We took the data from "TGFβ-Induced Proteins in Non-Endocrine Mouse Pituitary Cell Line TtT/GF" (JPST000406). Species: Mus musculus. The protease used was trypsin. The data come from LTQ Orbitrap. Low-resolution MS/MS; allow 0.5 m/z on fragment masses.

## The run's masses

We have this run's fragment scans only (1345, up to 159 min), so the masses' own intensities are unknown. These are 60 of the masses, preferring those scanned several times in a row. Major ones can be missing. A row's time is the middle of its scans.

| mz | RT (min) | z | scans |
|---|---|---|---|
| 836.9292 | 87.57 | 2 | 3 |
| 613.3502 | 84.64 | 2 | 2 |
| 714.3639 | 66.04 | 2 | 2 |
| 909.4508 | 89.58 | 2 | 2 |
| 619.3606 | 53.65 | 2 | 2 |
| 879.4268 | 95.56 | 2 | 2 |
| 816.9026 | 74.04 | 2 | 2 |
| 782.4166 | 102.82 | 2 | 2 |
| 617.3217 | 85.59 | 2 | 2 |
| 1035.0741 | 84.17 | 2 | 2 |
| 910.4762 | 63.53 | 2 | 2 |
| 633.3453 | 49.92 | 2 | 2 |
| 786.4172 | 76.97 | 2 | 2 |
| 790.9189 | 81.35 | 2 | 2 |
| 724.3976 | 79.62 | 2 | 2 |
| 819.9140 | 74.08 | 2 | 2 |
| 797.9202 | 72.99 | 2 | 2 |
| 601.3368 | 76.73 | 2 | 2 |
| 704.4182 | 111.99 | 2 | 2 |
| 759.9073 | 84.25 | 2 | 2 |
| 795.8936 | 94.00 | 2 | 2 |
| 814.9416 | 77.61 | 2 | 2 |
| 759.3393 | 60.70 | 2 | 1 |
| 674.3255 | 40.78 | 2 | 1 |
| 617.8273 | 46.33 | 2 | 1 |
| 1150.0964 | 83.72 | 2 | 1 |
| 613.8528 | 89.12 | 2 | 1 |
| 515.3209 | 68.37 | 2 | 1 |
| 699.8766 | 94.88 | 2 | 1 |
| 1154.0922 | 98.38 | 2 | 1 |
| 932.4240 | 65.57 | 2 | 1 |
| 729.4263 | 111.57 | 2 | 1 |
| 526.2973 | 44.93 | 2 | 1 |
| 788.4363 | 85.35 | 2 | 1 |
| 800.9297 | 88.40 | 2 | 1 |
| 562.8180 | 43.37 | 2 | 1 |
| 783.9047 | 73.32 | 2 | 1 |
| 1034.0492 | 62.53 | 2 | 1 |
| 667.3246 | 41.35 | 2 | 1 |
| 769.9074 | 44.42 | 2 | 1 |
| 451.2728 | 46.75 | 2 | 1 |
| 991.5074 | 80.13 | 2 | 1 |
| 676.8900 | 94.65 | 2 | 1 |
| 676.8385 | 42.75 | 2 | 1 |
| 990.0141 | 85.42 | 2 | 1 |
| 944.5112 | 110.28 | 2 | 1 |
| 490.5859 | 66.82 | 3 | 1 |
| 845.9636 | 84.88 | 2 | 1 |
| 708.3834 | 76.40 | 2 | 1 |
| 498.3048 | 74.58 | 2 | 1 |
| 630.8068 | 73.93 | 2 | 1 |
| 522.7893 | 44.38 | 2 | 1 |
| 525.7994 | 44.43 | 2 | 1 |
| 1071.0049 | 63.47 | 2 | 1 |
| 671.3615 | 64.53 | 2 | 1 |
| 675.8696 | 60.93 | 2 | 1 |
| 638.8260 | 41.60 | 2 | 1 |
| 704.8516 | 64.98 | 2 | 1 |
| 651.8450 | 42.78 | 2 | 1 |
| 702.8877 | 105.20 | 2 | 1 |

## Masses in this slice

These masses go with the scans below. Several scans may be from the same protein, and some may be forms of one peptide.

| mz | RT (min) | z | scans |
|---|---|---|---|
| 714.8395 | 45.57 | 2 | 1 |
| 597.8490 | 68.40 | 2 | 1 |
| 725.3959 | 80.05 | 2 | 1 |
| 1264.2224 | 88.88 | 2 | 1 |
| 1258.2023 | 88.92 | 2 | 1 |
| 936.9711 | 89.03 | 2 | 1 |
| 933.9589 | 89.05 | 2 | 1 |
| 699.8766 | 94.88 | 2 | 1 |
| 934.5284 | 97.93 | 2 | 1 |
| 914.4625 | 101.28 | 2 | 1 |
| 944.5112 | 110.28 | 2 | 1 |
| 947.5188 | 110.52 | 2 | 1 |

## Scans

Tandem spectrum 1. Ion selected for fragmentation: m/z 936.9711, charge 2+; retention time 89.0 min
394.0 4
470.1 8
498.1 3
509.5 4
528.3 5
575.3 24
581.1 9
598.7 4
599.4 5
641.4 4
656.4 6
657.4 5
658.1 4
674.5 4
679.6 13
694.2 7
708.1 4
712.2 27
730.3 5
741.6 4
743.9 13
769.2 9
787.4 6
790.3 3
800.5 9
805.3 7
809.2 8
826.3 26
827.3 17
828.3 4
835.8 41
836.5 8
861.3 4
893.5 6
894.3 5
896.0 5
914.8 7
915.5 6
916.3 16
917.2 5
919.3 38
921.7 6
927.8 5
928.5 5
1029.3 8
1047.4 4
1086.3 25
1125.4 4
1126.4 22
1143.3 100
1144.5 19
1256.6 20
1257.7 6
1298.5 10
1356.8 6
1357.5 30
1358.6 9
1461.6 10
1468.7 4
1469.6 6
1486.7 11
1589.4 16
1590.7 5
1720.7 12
Shortlist:
#1 SDALETLGFLNHYQMK[+6.0201] [high, 99%]
From: Heterogeneous nuclear ribonucleoprotein L (Hnrnpl, Q8R081)
Fragment assignments: 498.1 [b5-18]; 575.3 [y4]; 679.6 [y11^2]; 694.2 [y5-18]; 712.2 [y5 or b7-18]; 730.3 [b7]; 743.9 [y12^2]; 769.2 [b8-18]; 787.4 [b8]; 800.5 [y13^2]; 809.2 [y6-17]; 826.3 [y6]; 827.3 [y6 M+1]; 835.8 [y14^2]; 893.5 [y15^2]; 916.3 [b9-18]; 917.2 [b9-18 M+1]; 927.8 [parent-18^2]; 1029.3 [b10-18]; 1047.4 [b10]; 1086.3 [y8]; 1126.4 [y9-17]; 1143.3 [y9]; 1256.6 [y10]; 1257.7 [y10 M+1]; 1298.5 [b12]; 1357.5 [y11]; 1358.6 [y11 M+1]; 1461.6 [b13]; 1468.7 [y12-18]; 1469.6 [y12-17]; 1486.7 [y12]; 1720.7 [b15]

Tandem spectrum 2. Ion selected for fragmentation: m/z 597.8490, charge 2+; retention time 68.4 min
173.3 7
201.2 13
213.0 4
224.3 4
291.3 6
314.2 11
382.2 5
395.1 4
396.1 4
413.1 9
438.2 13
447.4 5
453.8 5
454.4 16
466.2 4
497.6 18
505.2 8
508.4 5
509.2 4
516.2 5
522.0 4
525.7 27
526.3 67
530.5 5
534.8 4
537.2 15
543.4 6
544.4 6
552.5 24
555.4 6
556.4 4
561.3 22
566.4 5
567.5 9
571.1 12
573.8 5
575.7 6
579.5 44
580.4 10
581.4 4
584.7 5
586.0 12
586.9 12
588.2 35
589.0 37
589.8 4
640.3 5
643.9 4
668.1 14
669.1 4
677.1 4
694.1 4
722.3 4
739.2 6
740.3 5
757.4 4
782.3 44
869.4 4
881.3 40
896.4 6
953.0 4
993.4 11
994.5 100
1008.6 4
Shortlist:
#1 TVIVNMVDVAK[+6.0201] [high, 99%]
From: Eukaryotic translation initiation factor 5 (Eif5, P59325)
Fragment assignments: 201.2 [b2]; 314.2 [b3]; 395.1 [b4-18]; 413.1 [b4]; 438.2 [y4]; 497.6 [y9^2]; 537.2 [y5]; 589.0 [parent-18^2]; 640.3 [b6-18]; 668.1 [y6]; 669.1 [y6 M+1]; 739.2 [b7-18]; 757.4 [b7]; 782.3 [y7]; 881.3 [y8]; 994.5 [y9]

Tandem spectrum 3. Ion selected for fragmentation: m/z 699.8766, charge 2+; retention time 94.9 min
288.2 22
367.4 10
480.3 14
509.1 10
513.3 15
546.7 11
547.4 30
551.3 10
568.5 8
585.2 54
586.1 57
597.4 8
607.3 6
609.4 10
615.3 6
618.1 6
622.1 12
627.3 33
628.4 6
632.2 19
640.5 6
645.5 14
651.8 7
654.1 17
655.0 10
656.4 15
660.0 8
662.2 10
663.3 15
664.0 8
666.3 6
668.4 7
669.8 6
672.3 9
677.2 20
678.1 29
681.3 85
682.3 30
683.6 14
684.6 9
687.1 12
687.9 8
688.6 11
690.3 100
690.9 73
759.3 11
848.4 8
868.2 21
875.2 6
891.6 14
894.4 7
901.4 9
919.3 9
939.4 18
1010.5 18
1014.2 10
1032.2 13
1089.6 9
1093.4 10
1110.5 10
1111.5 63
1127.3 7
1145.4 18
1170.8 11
Shortlist:
#1 TWTAADMAALITK[+6.0201] [high, 99%]
From: H-2 class I histocompatibility antigen, K-Q alpha chain (H2-K1, P14428) (or a close relative)
Fragment assignments: 288.2 [b2]; 367.4 [y3]; 480.3 [y4]; 547.4 [y11-18^2]; 551.3 [y5]; 618.1 [a6]; 622.1 [y6]; 690.9 [parent-18^2]; 759.3 [b7-18]; 848.4 [b8]; 868.2 [y8]; 901.4 [b9-18]; 919.3 [b9]; 939.4 [y9]; 1010.5 [y10]; 1014.2 [b10-18]; 1032.2 [b10]; 1093.4 [y11-18]; 1111.5 [y11]; 1127.3 [b11-18]; 1145.4 [b11]

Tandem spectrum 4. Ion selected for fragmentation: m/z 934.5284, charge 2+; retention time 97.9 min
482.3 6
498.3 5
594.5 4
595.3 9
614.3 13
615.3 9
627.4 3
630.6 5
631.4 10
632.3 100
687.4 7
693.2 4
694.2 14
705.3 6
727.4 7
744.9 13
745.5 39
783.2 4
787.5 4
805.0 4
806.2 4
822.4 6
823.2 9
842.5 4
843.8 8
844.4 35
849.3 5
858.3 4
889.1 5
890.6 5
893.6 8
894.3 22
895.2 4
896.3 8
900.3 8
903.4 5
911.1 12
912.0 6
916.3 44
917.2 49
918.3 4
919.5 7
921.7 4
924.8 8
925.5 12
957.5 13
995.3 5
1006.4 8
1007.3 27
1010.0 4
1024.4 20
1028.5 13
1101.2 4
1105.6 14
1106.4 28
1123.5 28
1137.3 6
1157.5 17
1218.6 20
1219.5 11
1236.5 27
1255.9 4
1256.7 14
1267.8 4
Shortlist:
#1 QIQELVEAIVLPMNHK[+6.0201] [high, 99%]
From: 26S proteasome regulatory subunit 6A (Psmc3, O88685)
Fragment assignments: 482.3 [b4-17]; 595.3 [b5-17]; 614.3 [y5-18]; 632.3 [y5]; 693.2 [b6-18]; 694.2 [b6-17]; 727.4 [y6-18]; 745.5 [y6]; 822.4 [b7-18]; 823.2 [b7-17]; 844.4 [y7]; 894.3 [b8-17]; 895.2 [b8-17 M+1]; 925.5 [parent-18^2]; 957.5 [y8]; 1006.4 [b9-18]; 1024.4 [b9]; 1028.5 [y9]; 1105.6 [b10-18]; 1106.4 [b10-17]; 1123.5 [b10]; 1157.5 [y10]; 1218.6 [b11-18]; 1219.5 [b11-18 M+1]; 1236.5 [b11]; 1256.7 [y11]

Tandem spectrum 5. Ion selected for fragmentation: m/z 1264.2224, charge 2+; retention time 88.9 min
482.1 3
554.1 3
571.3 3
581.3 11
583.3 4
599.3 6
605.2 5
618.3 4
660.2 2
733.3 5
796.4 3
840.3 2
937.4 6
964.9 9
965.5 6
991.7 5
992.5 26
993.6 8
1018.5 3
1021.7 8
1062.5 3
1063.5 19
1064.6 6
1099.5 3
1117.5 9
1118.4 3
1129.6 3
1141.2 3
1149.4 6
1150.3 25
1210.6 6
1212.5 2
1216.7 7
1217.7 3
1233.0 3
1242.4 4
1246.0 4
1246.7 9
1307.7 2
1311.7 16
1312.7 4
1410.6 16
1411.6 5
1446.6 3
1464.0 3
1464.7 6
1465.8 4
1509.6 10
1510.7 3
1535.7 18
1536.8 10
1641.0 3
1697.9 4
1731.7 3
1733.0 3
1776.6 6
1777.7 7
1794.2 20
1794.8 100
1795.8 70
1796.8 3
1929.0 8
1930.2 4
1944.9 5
Shortlist:
#1 VETGVLK[+6.0201]PGMVVTFAPVNVTTEVK[+6.0201] [high, 99%]
From: Elongation factor 1-alpha 1 (Eef1a1, P10126)
Fragment assignments: 482.1 [y4]; 571.3 [a6]; 581.3 [b6-18]; 583.3 [y5]; 599.3 [b6]; 733.3 [b7]; 796.4 [y7]; 964.9 [y18^2]; 992.5 [y9]; 993.6 [y9 M+1]; 1018.5 [b10]; 1021.7 [y19^2]; 1063.5 [y10]; 1064.6 [y10 M+1]; 1117.5 [b11]; 1118.4 [b11 M+1]; 1150.3 [y22^2]; 1210.6 [y11]; 1216.7 [b12]; 1217.7 [b12 M+1]; 1311.7 [y12]; 1312.7 [y12 M+1]; 1410.6 [y13]; 1411.6 [y13 M+1]; 1464.7 [b14]; 1465.8 [b14 M+1]; 1509.6 [y14]; 1510.7 [y14 M+1]; 1535.7 [b15]; 1536.8 [b15 M+1]; 1697.9 [y16]; 1731.7 [b17]; 1794.8 [y17]; 1795.8 [y17 M+1]; 1929.0 [y18]; 1930.2 [y18 M+1]; 1944.9 [b19]

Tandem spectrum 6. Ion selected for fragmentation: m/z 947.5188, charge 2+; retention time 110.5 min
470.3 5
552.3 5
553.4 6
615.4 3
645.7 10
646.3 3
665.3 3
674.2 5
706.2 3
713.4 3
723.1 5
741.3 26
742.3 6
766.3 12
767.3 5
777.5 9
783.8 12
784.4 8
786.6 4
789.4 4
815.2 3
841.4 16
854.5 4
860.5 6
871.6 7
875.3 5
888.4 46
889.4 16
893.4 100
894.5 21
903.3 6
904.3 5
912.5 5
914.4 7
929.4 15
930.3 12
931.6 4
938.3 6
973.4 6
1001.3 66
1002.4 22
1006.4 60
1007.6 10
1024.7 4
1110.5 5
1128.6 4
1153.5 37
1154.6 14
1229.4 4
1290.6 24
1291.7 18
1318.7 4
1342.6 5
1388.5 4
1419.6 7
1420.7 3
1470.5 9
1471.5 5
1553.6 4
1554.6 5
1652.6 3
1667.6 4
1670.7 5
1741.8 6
Shortlist:
#1 VLDFEHFLPMLQTVAK[+6.0201] [high, 99%]
From: Myosin light polypeptide 6 (Myl6, Q60605)
Fragment assignments: 552.3 [y5]; 645.7 [y11^2]; 665.3 [y6]; 723.1 [b6-18]; 741.3 [b6]; 742.3 [b6 M+1]; 783.8 [y13^2]; 841.4 [y14^2]; 875.3 [y8-18]; 888.4 [b7]; 889.4 [b7 M+1]; 893.4 [y8]; 894.5 [y8 M+1]; 938.3 [parent-18^2]; 973.4 [a8]; 1001.3 [b8]; 1002.4 [b8 M+1]; 1006.4 [y9]; 1007.6 [y9 M+1]; 1153.5 [y10]; 1154.6 [y10 M+1]; 1229.4 [b10]; 1290.6 [y11]; 1291.7 [y11 M+1]; 1342.6 [b11]; 1419.6 [y12]; 1420.7 [y12 M+1]; 1470.5 [b12]; 1471.5 [b12 M+1]; 1553.6 [b13-18]; 1554.6 [b13-17]; 1670.7 [b14]; 1741.8 [b15]

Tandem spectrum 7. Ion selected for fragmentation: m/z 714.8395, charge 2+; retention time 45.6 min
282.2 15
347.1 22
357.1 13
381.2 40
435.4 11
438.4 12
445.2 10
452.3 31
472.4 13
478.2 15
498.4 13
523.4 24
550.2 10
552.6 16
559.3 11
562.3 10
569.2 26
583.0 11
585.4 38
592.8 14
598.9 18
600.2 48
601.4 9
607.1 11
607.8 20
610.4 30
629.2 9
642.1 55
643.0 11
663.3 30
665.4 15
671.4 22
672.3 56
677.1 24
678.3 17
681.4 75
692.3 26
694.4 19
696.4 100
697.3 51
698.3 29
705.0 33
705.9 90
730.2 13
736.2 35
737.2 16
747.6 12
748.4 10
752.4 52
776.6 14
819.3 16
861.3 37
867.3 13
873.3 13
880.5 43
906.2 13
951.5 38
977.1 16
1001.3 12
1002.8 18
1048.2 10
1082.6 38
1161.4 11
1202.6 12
Shortlist:
#1 C[+57.0215]GEMAQAASAAVTR[+6.0201] [high, 99%]
From: Valine--tRNA ligase (Vars1, Q9Z1Q9)
Fragment assignments: 282.2 [y2]; 347.1 [b3]; 381.2 [y3]; 452.3 [y4]; 478.2 [b4]; 523.4 [y5]; 610.4 [y6]; 677.1 [b6]; 681.4 [y7]; 705.9 [parent-18^2]; 730.2 [b7-18]; 752.4 [y8]; 819.3 [b8]; 880.5 [y9]; 951.5 [y10]; 1082.6 [y11]

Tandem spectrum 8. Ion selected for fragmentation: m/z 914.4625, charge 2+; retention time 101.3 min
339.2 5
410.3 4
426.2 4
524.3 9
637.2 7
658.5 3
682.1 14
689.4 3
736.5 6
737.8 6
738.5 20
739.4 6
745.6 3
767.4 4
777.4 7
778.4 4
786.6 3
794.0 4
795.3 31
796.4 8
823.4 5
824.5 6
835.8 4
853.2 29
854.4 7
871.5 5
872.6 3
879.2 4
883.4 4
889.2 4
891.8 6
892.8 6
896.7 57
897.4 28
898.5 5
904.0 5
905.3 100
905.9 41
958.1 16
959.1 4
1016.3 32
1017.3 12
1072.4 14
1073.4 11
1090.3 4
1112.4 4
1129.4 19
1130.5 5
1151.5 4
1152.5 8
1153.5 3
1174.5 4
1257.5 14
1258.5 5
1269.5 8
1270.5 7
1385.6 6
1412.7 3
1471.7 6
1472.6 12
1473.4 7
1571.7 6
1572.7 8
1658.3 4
Shortlist:
#1 QQWQQLYDTLNAWK[+6.0201] [high, 99%]
From: Eukaryotic translation initiation factor 3 subunit M (Eif3m, Q99JX4)
Fragment assignments: 339.2 [y2]; 410.3 [y3]; 524.3 [y4]; 637.2 [y5]; 682.1 [b5-17]; 738.5 [y6]; 739.4 [y6 M+1]; 795.3 [b6-17]; 796.4 [b6-17 M+1]; 853.2 [y7]; 854.4 [y7 M+1]; 905.3 [parent-18^2]; 958.1 [b7-17]; 959.1 [b7-17 M+1]; 1016.3 [y8]; 1017.3 [y8 M+1]; 1072.4 [b8-18]; 1090.3 [b8]; 1112.4 [y9-17]; 1129.4 [y9]; 1130.5 [y9 M+1]; 1174.5 [b9-17]; 1257.5 [y10]; 1258.5 [y10 M+1]; 1385.6 [y11]; 1472.6 [b12-17]; 1473.4 [b12-17 M+1]; 1571.7 [y12]

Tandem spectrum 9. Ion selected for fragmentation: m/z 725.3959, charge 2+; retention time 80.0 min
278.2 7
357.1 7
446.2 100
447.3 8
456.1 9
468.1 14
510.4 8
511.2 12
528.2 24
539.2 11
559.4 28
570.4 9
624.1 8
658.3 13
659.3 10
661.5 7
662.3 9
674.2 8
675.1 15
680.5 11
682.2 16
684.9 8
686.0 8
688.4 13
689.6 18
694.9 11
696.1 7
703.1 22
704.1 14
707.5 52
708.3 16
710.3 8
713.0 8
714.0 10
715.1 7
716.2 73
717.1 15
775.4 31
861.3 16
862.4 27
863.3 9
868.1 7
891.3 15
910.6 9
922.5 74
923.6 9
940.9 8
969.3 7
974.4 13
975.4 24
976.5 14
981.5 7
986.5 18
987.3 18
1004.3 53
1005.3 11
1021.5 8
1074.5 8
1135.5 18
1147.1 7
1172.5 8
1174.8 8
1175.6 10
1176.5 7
Shortlist:
#1 TNVNVFSELPAPR[+6.0201] [high, 99%]
From: Retinoic acid-induced protein 3 (Gprc5a, Q8BHL4)
Fragment assignments: 278.2 [y2]; 446.2 [y4]; 447.3 [y4 M+1]; 511.2 [b5-17]; 528.2 [b5]; 559.4 [y5]; 658.3 [b6-17]; 688.4 [y6]; 716.2 [parent-18^2]; 775.4 [y7]; 891.3 [b8]; 922.5 [y8]; 923.6 [y8 M+1]; 986.5 [b9-18]; 987.3 [b9-17]; 1004.3 [b9]; 1005.3 [b9 M+1]; 1021.5 [y9]; 1135.5 [y10]; 1172.5 [b11]

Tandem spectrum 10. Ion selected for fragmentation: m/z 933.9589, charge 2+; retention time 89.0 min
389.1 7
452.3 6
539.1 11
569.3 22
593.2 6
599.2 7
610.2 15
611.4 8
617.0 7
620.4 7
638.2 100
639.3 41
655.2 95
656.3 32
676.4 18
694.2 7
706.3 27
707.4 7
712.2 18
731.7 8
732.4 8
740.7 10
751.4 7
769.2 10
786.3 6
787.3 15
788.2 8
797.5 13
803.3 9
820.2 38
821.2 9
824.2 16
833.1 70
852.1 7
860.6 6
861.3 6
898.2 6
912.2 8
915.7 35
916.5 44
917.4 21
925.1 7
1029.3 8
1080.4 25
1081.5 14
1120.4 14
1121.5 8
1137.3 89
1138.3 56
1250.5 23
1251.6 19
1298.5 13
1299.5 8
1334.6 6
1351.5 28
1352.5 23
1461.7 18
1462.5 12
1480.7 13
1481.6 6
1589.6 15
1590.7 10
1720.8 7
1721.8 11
Against scan 1, the neutral mass is about 6.02 Da lighter. Recurring here: that scan's b8, b12, b13 and b15. Moved by the same mass: scan 1's y6 to 820.2, y8 to 1080.4, y9 to 1137.3, y10 to 1250.5, y11 to 1351.5.
Shortlist:
#1 SDALETLGFLNHYQMK [high, 99%]
From: Heterogeneous nuclear ribonucleoprotein L (Hnrnpl, Q8R081)
Fragment assignments: 389.1 [y3-17]; 569.3 [y4 or y9^2]; 599.2 [b6-18]; 617.0 [b6]; 676.4 [y11^2]; 706.3 [y5]; 707.4 [y5 M+1]; 712.2 [b7-18]; 740.7 [y12^2]; 769.2 [b8-18]; 787.3 [b8]; 788.2 [b8 M+1]; 797.5 [y13^2]; 803.3 [y6-17]; 820.2 [y6]; 821.2 [y6 M+1]; 833.1 [y14^2]; 1029.3 [b10-18]; 1080.4 [y8]; 1081.5 [y8 M+1]; 1120.4 [y9-17]; 1121.5 [y9-17 M+1]; 1137.3 [y9]; 1138.3 [y9 M+1]; 1250.5 [y10]; 1251.6 [y10 M+1]; 1298.5 [b12]; 1299.5 [b12 M+1]; 1334.6 [y11-17]; 1351.5 [y11]; 1352.5 [y11 M+1]; 1461.7 [b13]; 1462.5 [b13 M+1]; 1480.7 [y12]; 1481.6 [y12 M+1]; 1589.6 [b14]; 1590.7 [b14 M+1]; 1720.8 [b15]

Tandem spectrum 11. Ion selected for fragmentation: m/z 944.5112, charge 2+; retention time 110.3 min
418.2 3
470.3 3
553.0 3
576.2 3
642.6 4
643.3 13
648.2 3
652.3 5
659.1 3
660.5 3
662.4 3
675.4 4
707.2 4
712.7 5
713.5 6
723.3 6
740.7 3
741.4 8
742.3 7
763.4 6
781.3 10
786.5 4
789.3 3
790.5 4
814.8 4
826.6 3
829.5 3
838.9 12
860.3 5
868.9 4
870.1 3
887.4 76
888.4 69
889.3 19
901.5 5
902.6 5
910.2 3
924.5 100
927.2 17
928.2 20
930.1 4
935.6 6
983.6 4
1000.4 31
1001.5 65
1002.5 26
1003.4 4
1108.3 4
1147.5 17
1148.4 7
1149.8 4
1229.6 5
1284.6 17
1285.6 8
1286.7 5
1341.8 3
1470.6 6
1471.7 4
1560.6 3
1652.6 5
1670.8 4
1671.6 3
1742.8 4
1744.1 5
Relative to scan 6, this peptide measures about 6.02 Da lighter. Recurring here: that scan's b6, b8, b10, b12 and b14. Moved by the same mass, divided by the ion's charge: that scan's y8 to 887.4, y9 to 1000.4, y10 to 1147.5, y11 to 1284.6, y14^2 to 838.9.
Shortlist:
#1 VLDFEHFLPMLQTVAK [high, 99%]
From: Myosin light polypeptide 6 (Myl6, Q60605)
Fragment assignments: 418.2 [y4]; 576.2 [a5]; 643.3 [y11^2]; 723.3 [b6-18]; 741.4 [b6]; 781.3 [y13^2]; 790.5 [y7]; 838.9 [y14^2]; 860.3 [a7]; 887.4 [y8]; 935.6 [parent-18^2]; 1000.4 [y9]; 1001.5 [b8]; 1002.5 [b8 M+1]; 1147.5 [y10]; 1148.4 [y10 M+1]; 1229.6 [b10]; 1284.6 [y11]; 1285.6 [y11 M+1]; 1470.6 [b12]; 1471.7 [b12 M+1]; 1560.6 [y13]; 1670.8 [b14]

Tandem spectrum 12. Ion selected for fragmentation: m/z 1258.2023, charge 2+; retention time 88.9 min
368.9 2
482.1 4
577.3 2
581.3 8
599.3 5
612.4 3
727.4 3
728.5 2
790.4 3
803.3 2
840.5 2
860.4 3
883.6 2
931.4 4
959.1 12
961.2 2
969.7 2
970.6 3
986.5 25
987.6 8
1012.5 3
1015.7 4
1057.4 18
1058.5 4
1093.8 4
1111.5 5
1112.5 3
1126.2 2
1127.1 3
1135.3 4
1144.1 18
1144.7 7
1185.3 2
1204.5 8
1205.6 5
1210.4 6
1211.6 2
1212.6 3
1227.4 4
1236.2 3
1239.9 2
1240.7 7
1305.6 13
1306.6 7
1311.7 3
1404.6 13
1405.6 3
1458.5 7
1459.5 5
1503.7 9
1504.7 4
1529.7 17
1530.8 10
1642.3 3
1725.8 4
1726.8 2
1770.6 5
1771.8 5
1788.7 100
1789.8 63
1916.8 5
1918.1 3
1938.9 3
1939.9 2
Relative to scan 5, the neutral mass is about 12.04 Da lighter. Shared peaks include scan 5's b6. Shifted by that mass, divided by the ion's charge: that scan's y18 to 1916.8, y18^2 to 959.1, y22^2 to 1144.1.
Shortlist:
#1 VETGVLKPGMVVTFAPVNVTTEVK [high, 99%]
From: Elongation factor 1-alpha 1 (Eef1a1, P10126)
Fragment assignments: 368.9 [b4-18]; 581.3 [b6-18]; 599.3 [b6]; 727.4 [b7]; 790.4 [y7]; 959.1 [y18^2]; 986.5 [y9]; 987.6 [y9 M+1]; 1012.5 [b10]; 1057.4 [y10]; 1058.5 [y10 M+1]; 1111.5 [b11]; 1112.5 [b11 M+1]; 1144.1 [y22^2]; 1204.5 [y11]; 1205.6 [y11 M+1]; 1210.4 [b12]; 1211.6 [b12 M+1]; 1305.6 [y12]; 1306.6 [y12 M+1]; 1311.7 [b13]; 1404.6 [y13]; 1405.6 [y13 M+1]; 1458.5 [b14]; 1459.5 [b14 M+1]; 1503.7 [y14]; 1504.7 [y14 M+1]; 1529.7 [b15]; 1530.8 [b15 M+1]; 1725.8 [b17]; 1726.8 [b17 M+1]; 1788.7 [y17]; 1789.8 [y17 M+1]; 1916.8 [y18]; 1938.9 [b19]; 1939.9 [b19 M+1]

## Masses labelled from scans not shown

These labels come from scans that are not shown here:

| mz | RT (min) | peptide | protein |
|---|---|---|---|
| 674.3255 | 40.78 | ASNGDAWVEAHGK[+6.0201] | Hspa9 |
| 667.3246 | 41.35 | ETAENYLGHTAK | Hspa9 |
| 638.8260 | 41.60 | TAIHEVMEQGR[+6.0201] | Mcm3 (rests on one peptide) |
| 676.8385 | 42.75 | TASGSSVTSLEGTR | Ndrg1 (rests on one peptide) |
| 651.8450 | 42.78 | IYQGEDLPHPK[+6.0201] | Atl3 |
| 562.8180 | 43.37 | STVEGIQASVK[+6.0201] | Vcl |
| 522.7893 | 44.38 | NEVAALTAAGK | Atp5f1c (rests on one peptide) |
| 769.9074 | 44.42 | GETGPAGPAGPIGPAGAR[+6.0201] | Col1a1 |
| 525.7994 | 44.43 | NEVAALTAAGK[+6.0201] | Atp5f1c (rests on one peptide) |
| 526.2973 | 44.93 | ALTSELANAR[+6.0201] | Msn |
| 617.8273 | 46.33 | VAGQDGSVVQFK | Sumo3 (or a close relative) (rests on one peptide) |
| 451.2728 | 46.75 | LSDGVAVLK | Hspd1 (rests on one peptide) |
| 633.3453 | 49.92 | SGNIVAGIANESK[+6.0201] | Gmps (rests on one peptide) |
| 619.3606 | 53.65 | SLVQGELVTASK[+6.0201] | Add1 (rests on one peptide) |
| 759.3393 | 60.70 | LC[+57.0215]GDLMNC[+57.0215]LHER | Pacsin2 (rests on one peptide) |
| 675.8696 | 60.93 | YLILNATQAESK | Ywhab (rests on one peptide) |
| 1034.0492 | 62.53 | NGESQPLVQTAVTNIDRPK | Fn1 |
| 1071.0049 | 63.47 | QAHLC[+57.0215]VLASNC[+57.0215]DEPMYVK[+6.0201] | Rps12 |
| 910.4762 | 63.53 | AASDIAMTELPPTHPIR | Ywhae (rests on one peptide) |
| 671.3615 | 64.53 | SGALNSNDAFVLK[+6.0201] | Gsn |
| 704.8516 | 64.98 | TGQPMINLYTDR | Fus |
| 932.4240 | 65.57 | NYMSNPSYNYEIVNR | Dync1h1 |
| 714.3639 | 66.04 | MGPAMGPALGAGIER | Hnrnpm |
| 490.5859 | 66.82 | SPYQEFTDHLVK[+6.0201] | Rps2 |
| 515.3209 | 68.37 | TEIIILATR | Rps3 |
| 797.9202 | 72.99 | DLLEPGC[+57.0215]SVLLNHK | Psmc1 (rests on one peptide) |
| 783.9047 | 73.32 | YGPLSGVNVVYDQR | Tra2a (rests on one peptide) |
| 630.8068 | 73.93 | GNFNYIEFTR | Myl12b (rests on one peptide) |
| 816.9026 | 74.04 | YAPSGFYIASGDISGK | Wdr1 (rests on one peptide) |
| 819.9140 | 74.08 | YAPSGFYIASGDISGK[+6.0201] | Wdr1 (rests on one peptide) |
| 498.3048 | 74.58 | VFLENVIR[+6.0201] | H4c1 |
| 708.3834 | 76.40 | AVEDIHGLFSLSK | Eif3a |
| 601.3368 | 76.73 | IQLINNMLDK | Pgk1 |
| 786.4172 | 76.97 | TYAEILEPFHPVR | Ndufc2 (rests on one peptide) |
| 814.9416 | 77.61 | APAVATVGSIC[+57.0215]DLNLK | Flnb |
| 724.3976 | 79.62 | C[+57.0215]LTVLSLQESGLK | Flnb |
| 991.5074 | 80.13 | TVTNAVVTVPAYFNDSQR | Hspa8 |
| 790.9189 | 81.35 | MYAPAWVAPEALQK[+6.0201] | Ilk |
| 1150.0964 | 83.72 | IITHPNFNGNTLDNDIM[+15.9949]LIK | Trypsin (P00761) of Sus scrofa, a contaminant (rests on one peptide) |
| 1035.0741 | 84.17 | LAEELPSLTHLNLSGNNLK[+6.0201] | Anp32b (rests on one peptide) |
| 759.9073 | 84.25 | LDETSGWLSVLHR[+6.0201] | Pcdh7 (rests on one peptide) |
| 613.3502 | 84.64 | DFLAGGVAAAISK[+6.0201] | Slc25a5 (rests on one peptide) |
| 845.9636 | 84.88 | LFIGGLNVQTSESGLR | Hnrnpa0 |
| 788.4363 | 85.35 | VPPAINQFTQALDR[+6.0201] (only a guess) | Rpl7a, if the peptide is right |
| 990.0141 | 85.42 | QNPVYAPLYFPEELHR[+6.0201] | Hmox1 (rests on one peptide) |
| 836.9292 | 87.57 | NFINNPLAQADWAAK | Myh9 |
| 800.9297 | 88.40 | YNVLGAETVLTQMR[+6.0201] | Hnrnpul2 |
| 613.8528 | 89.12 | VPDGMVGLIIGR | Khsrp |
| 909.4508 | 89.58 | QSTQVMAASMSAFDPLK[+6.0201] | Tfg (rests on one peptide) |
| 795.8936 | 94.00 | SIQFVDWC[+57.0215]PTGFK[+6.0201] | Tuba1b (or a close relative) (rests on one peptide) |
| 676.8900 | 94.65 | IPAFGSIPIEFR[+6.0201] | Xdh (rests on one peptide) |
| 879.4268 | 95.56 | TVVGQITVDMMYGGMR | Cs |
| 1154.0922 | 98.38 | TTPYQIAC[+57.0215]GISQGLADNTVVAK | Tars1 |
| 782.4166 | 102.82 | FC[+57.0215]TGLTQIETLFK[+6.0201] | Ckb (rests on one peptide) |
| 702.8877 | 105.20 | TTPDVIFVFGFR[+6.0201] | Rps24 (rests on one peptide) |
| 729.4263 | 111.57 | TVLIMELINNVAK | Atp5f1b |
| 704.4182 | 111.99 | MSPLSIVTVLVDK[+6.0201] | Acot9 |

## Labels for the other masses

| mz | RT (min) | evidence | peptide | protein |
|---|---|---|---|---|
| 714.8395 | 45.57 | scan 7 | C[+57.0215]GEMAQAASAAVTR[+6.0201] | Vars1 |
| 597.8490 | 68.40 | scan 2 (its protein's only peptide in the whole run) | TVIVNMVDVAK[+6.0201] | Eif5 (rests on one peptide) |
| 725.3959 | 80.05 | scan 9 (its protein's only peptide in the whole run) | TNVNVFSELPAPR[+6.0201] | Gprc5a (rests on one peptide) |
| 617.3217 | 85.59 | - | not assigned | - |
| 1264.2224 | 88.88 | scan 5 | VETGVLK[+6.0201]PGMVVTFAPVNVTTEVK[+6.0201] | Eef1a1 |
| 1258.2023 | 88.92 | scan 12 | VETGVLKPGMVVTFAPVNVTTEVK | Eef1a1 |
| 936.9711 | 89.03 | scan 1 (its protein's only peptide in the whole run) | SDALETLGFLNHYQMK[+6.0201] | Hnrnpl (rests on one peptide) |
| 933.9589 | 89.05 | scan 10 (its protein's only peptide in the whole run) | SDALETLGFLNHYQMK | Hnrnpl (rests on one peptide) |
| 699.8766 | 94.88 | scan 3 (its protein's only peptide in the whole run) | TWTAADMAALITK[+6.0201] | H2-K1 (or a close relative) (rests on one peptide) |
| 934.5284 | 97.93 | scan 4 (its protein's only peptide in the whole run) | QIQELVEAIVLPMNHK[+6.0201] | Psmc3 (rests on one peptide) |
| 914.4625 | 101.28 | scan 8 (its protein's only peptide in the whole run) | QQWQQLYDTLNAWK[+6.0201] | Eif3m (rests on one peptide) |
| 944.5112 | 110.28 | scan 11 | VLDFEHFLPMLQTVAK | Myl6 |
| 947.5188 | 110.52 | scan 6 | VLDFEHFLPMLQTVAK[+6.0201] | Myl6 |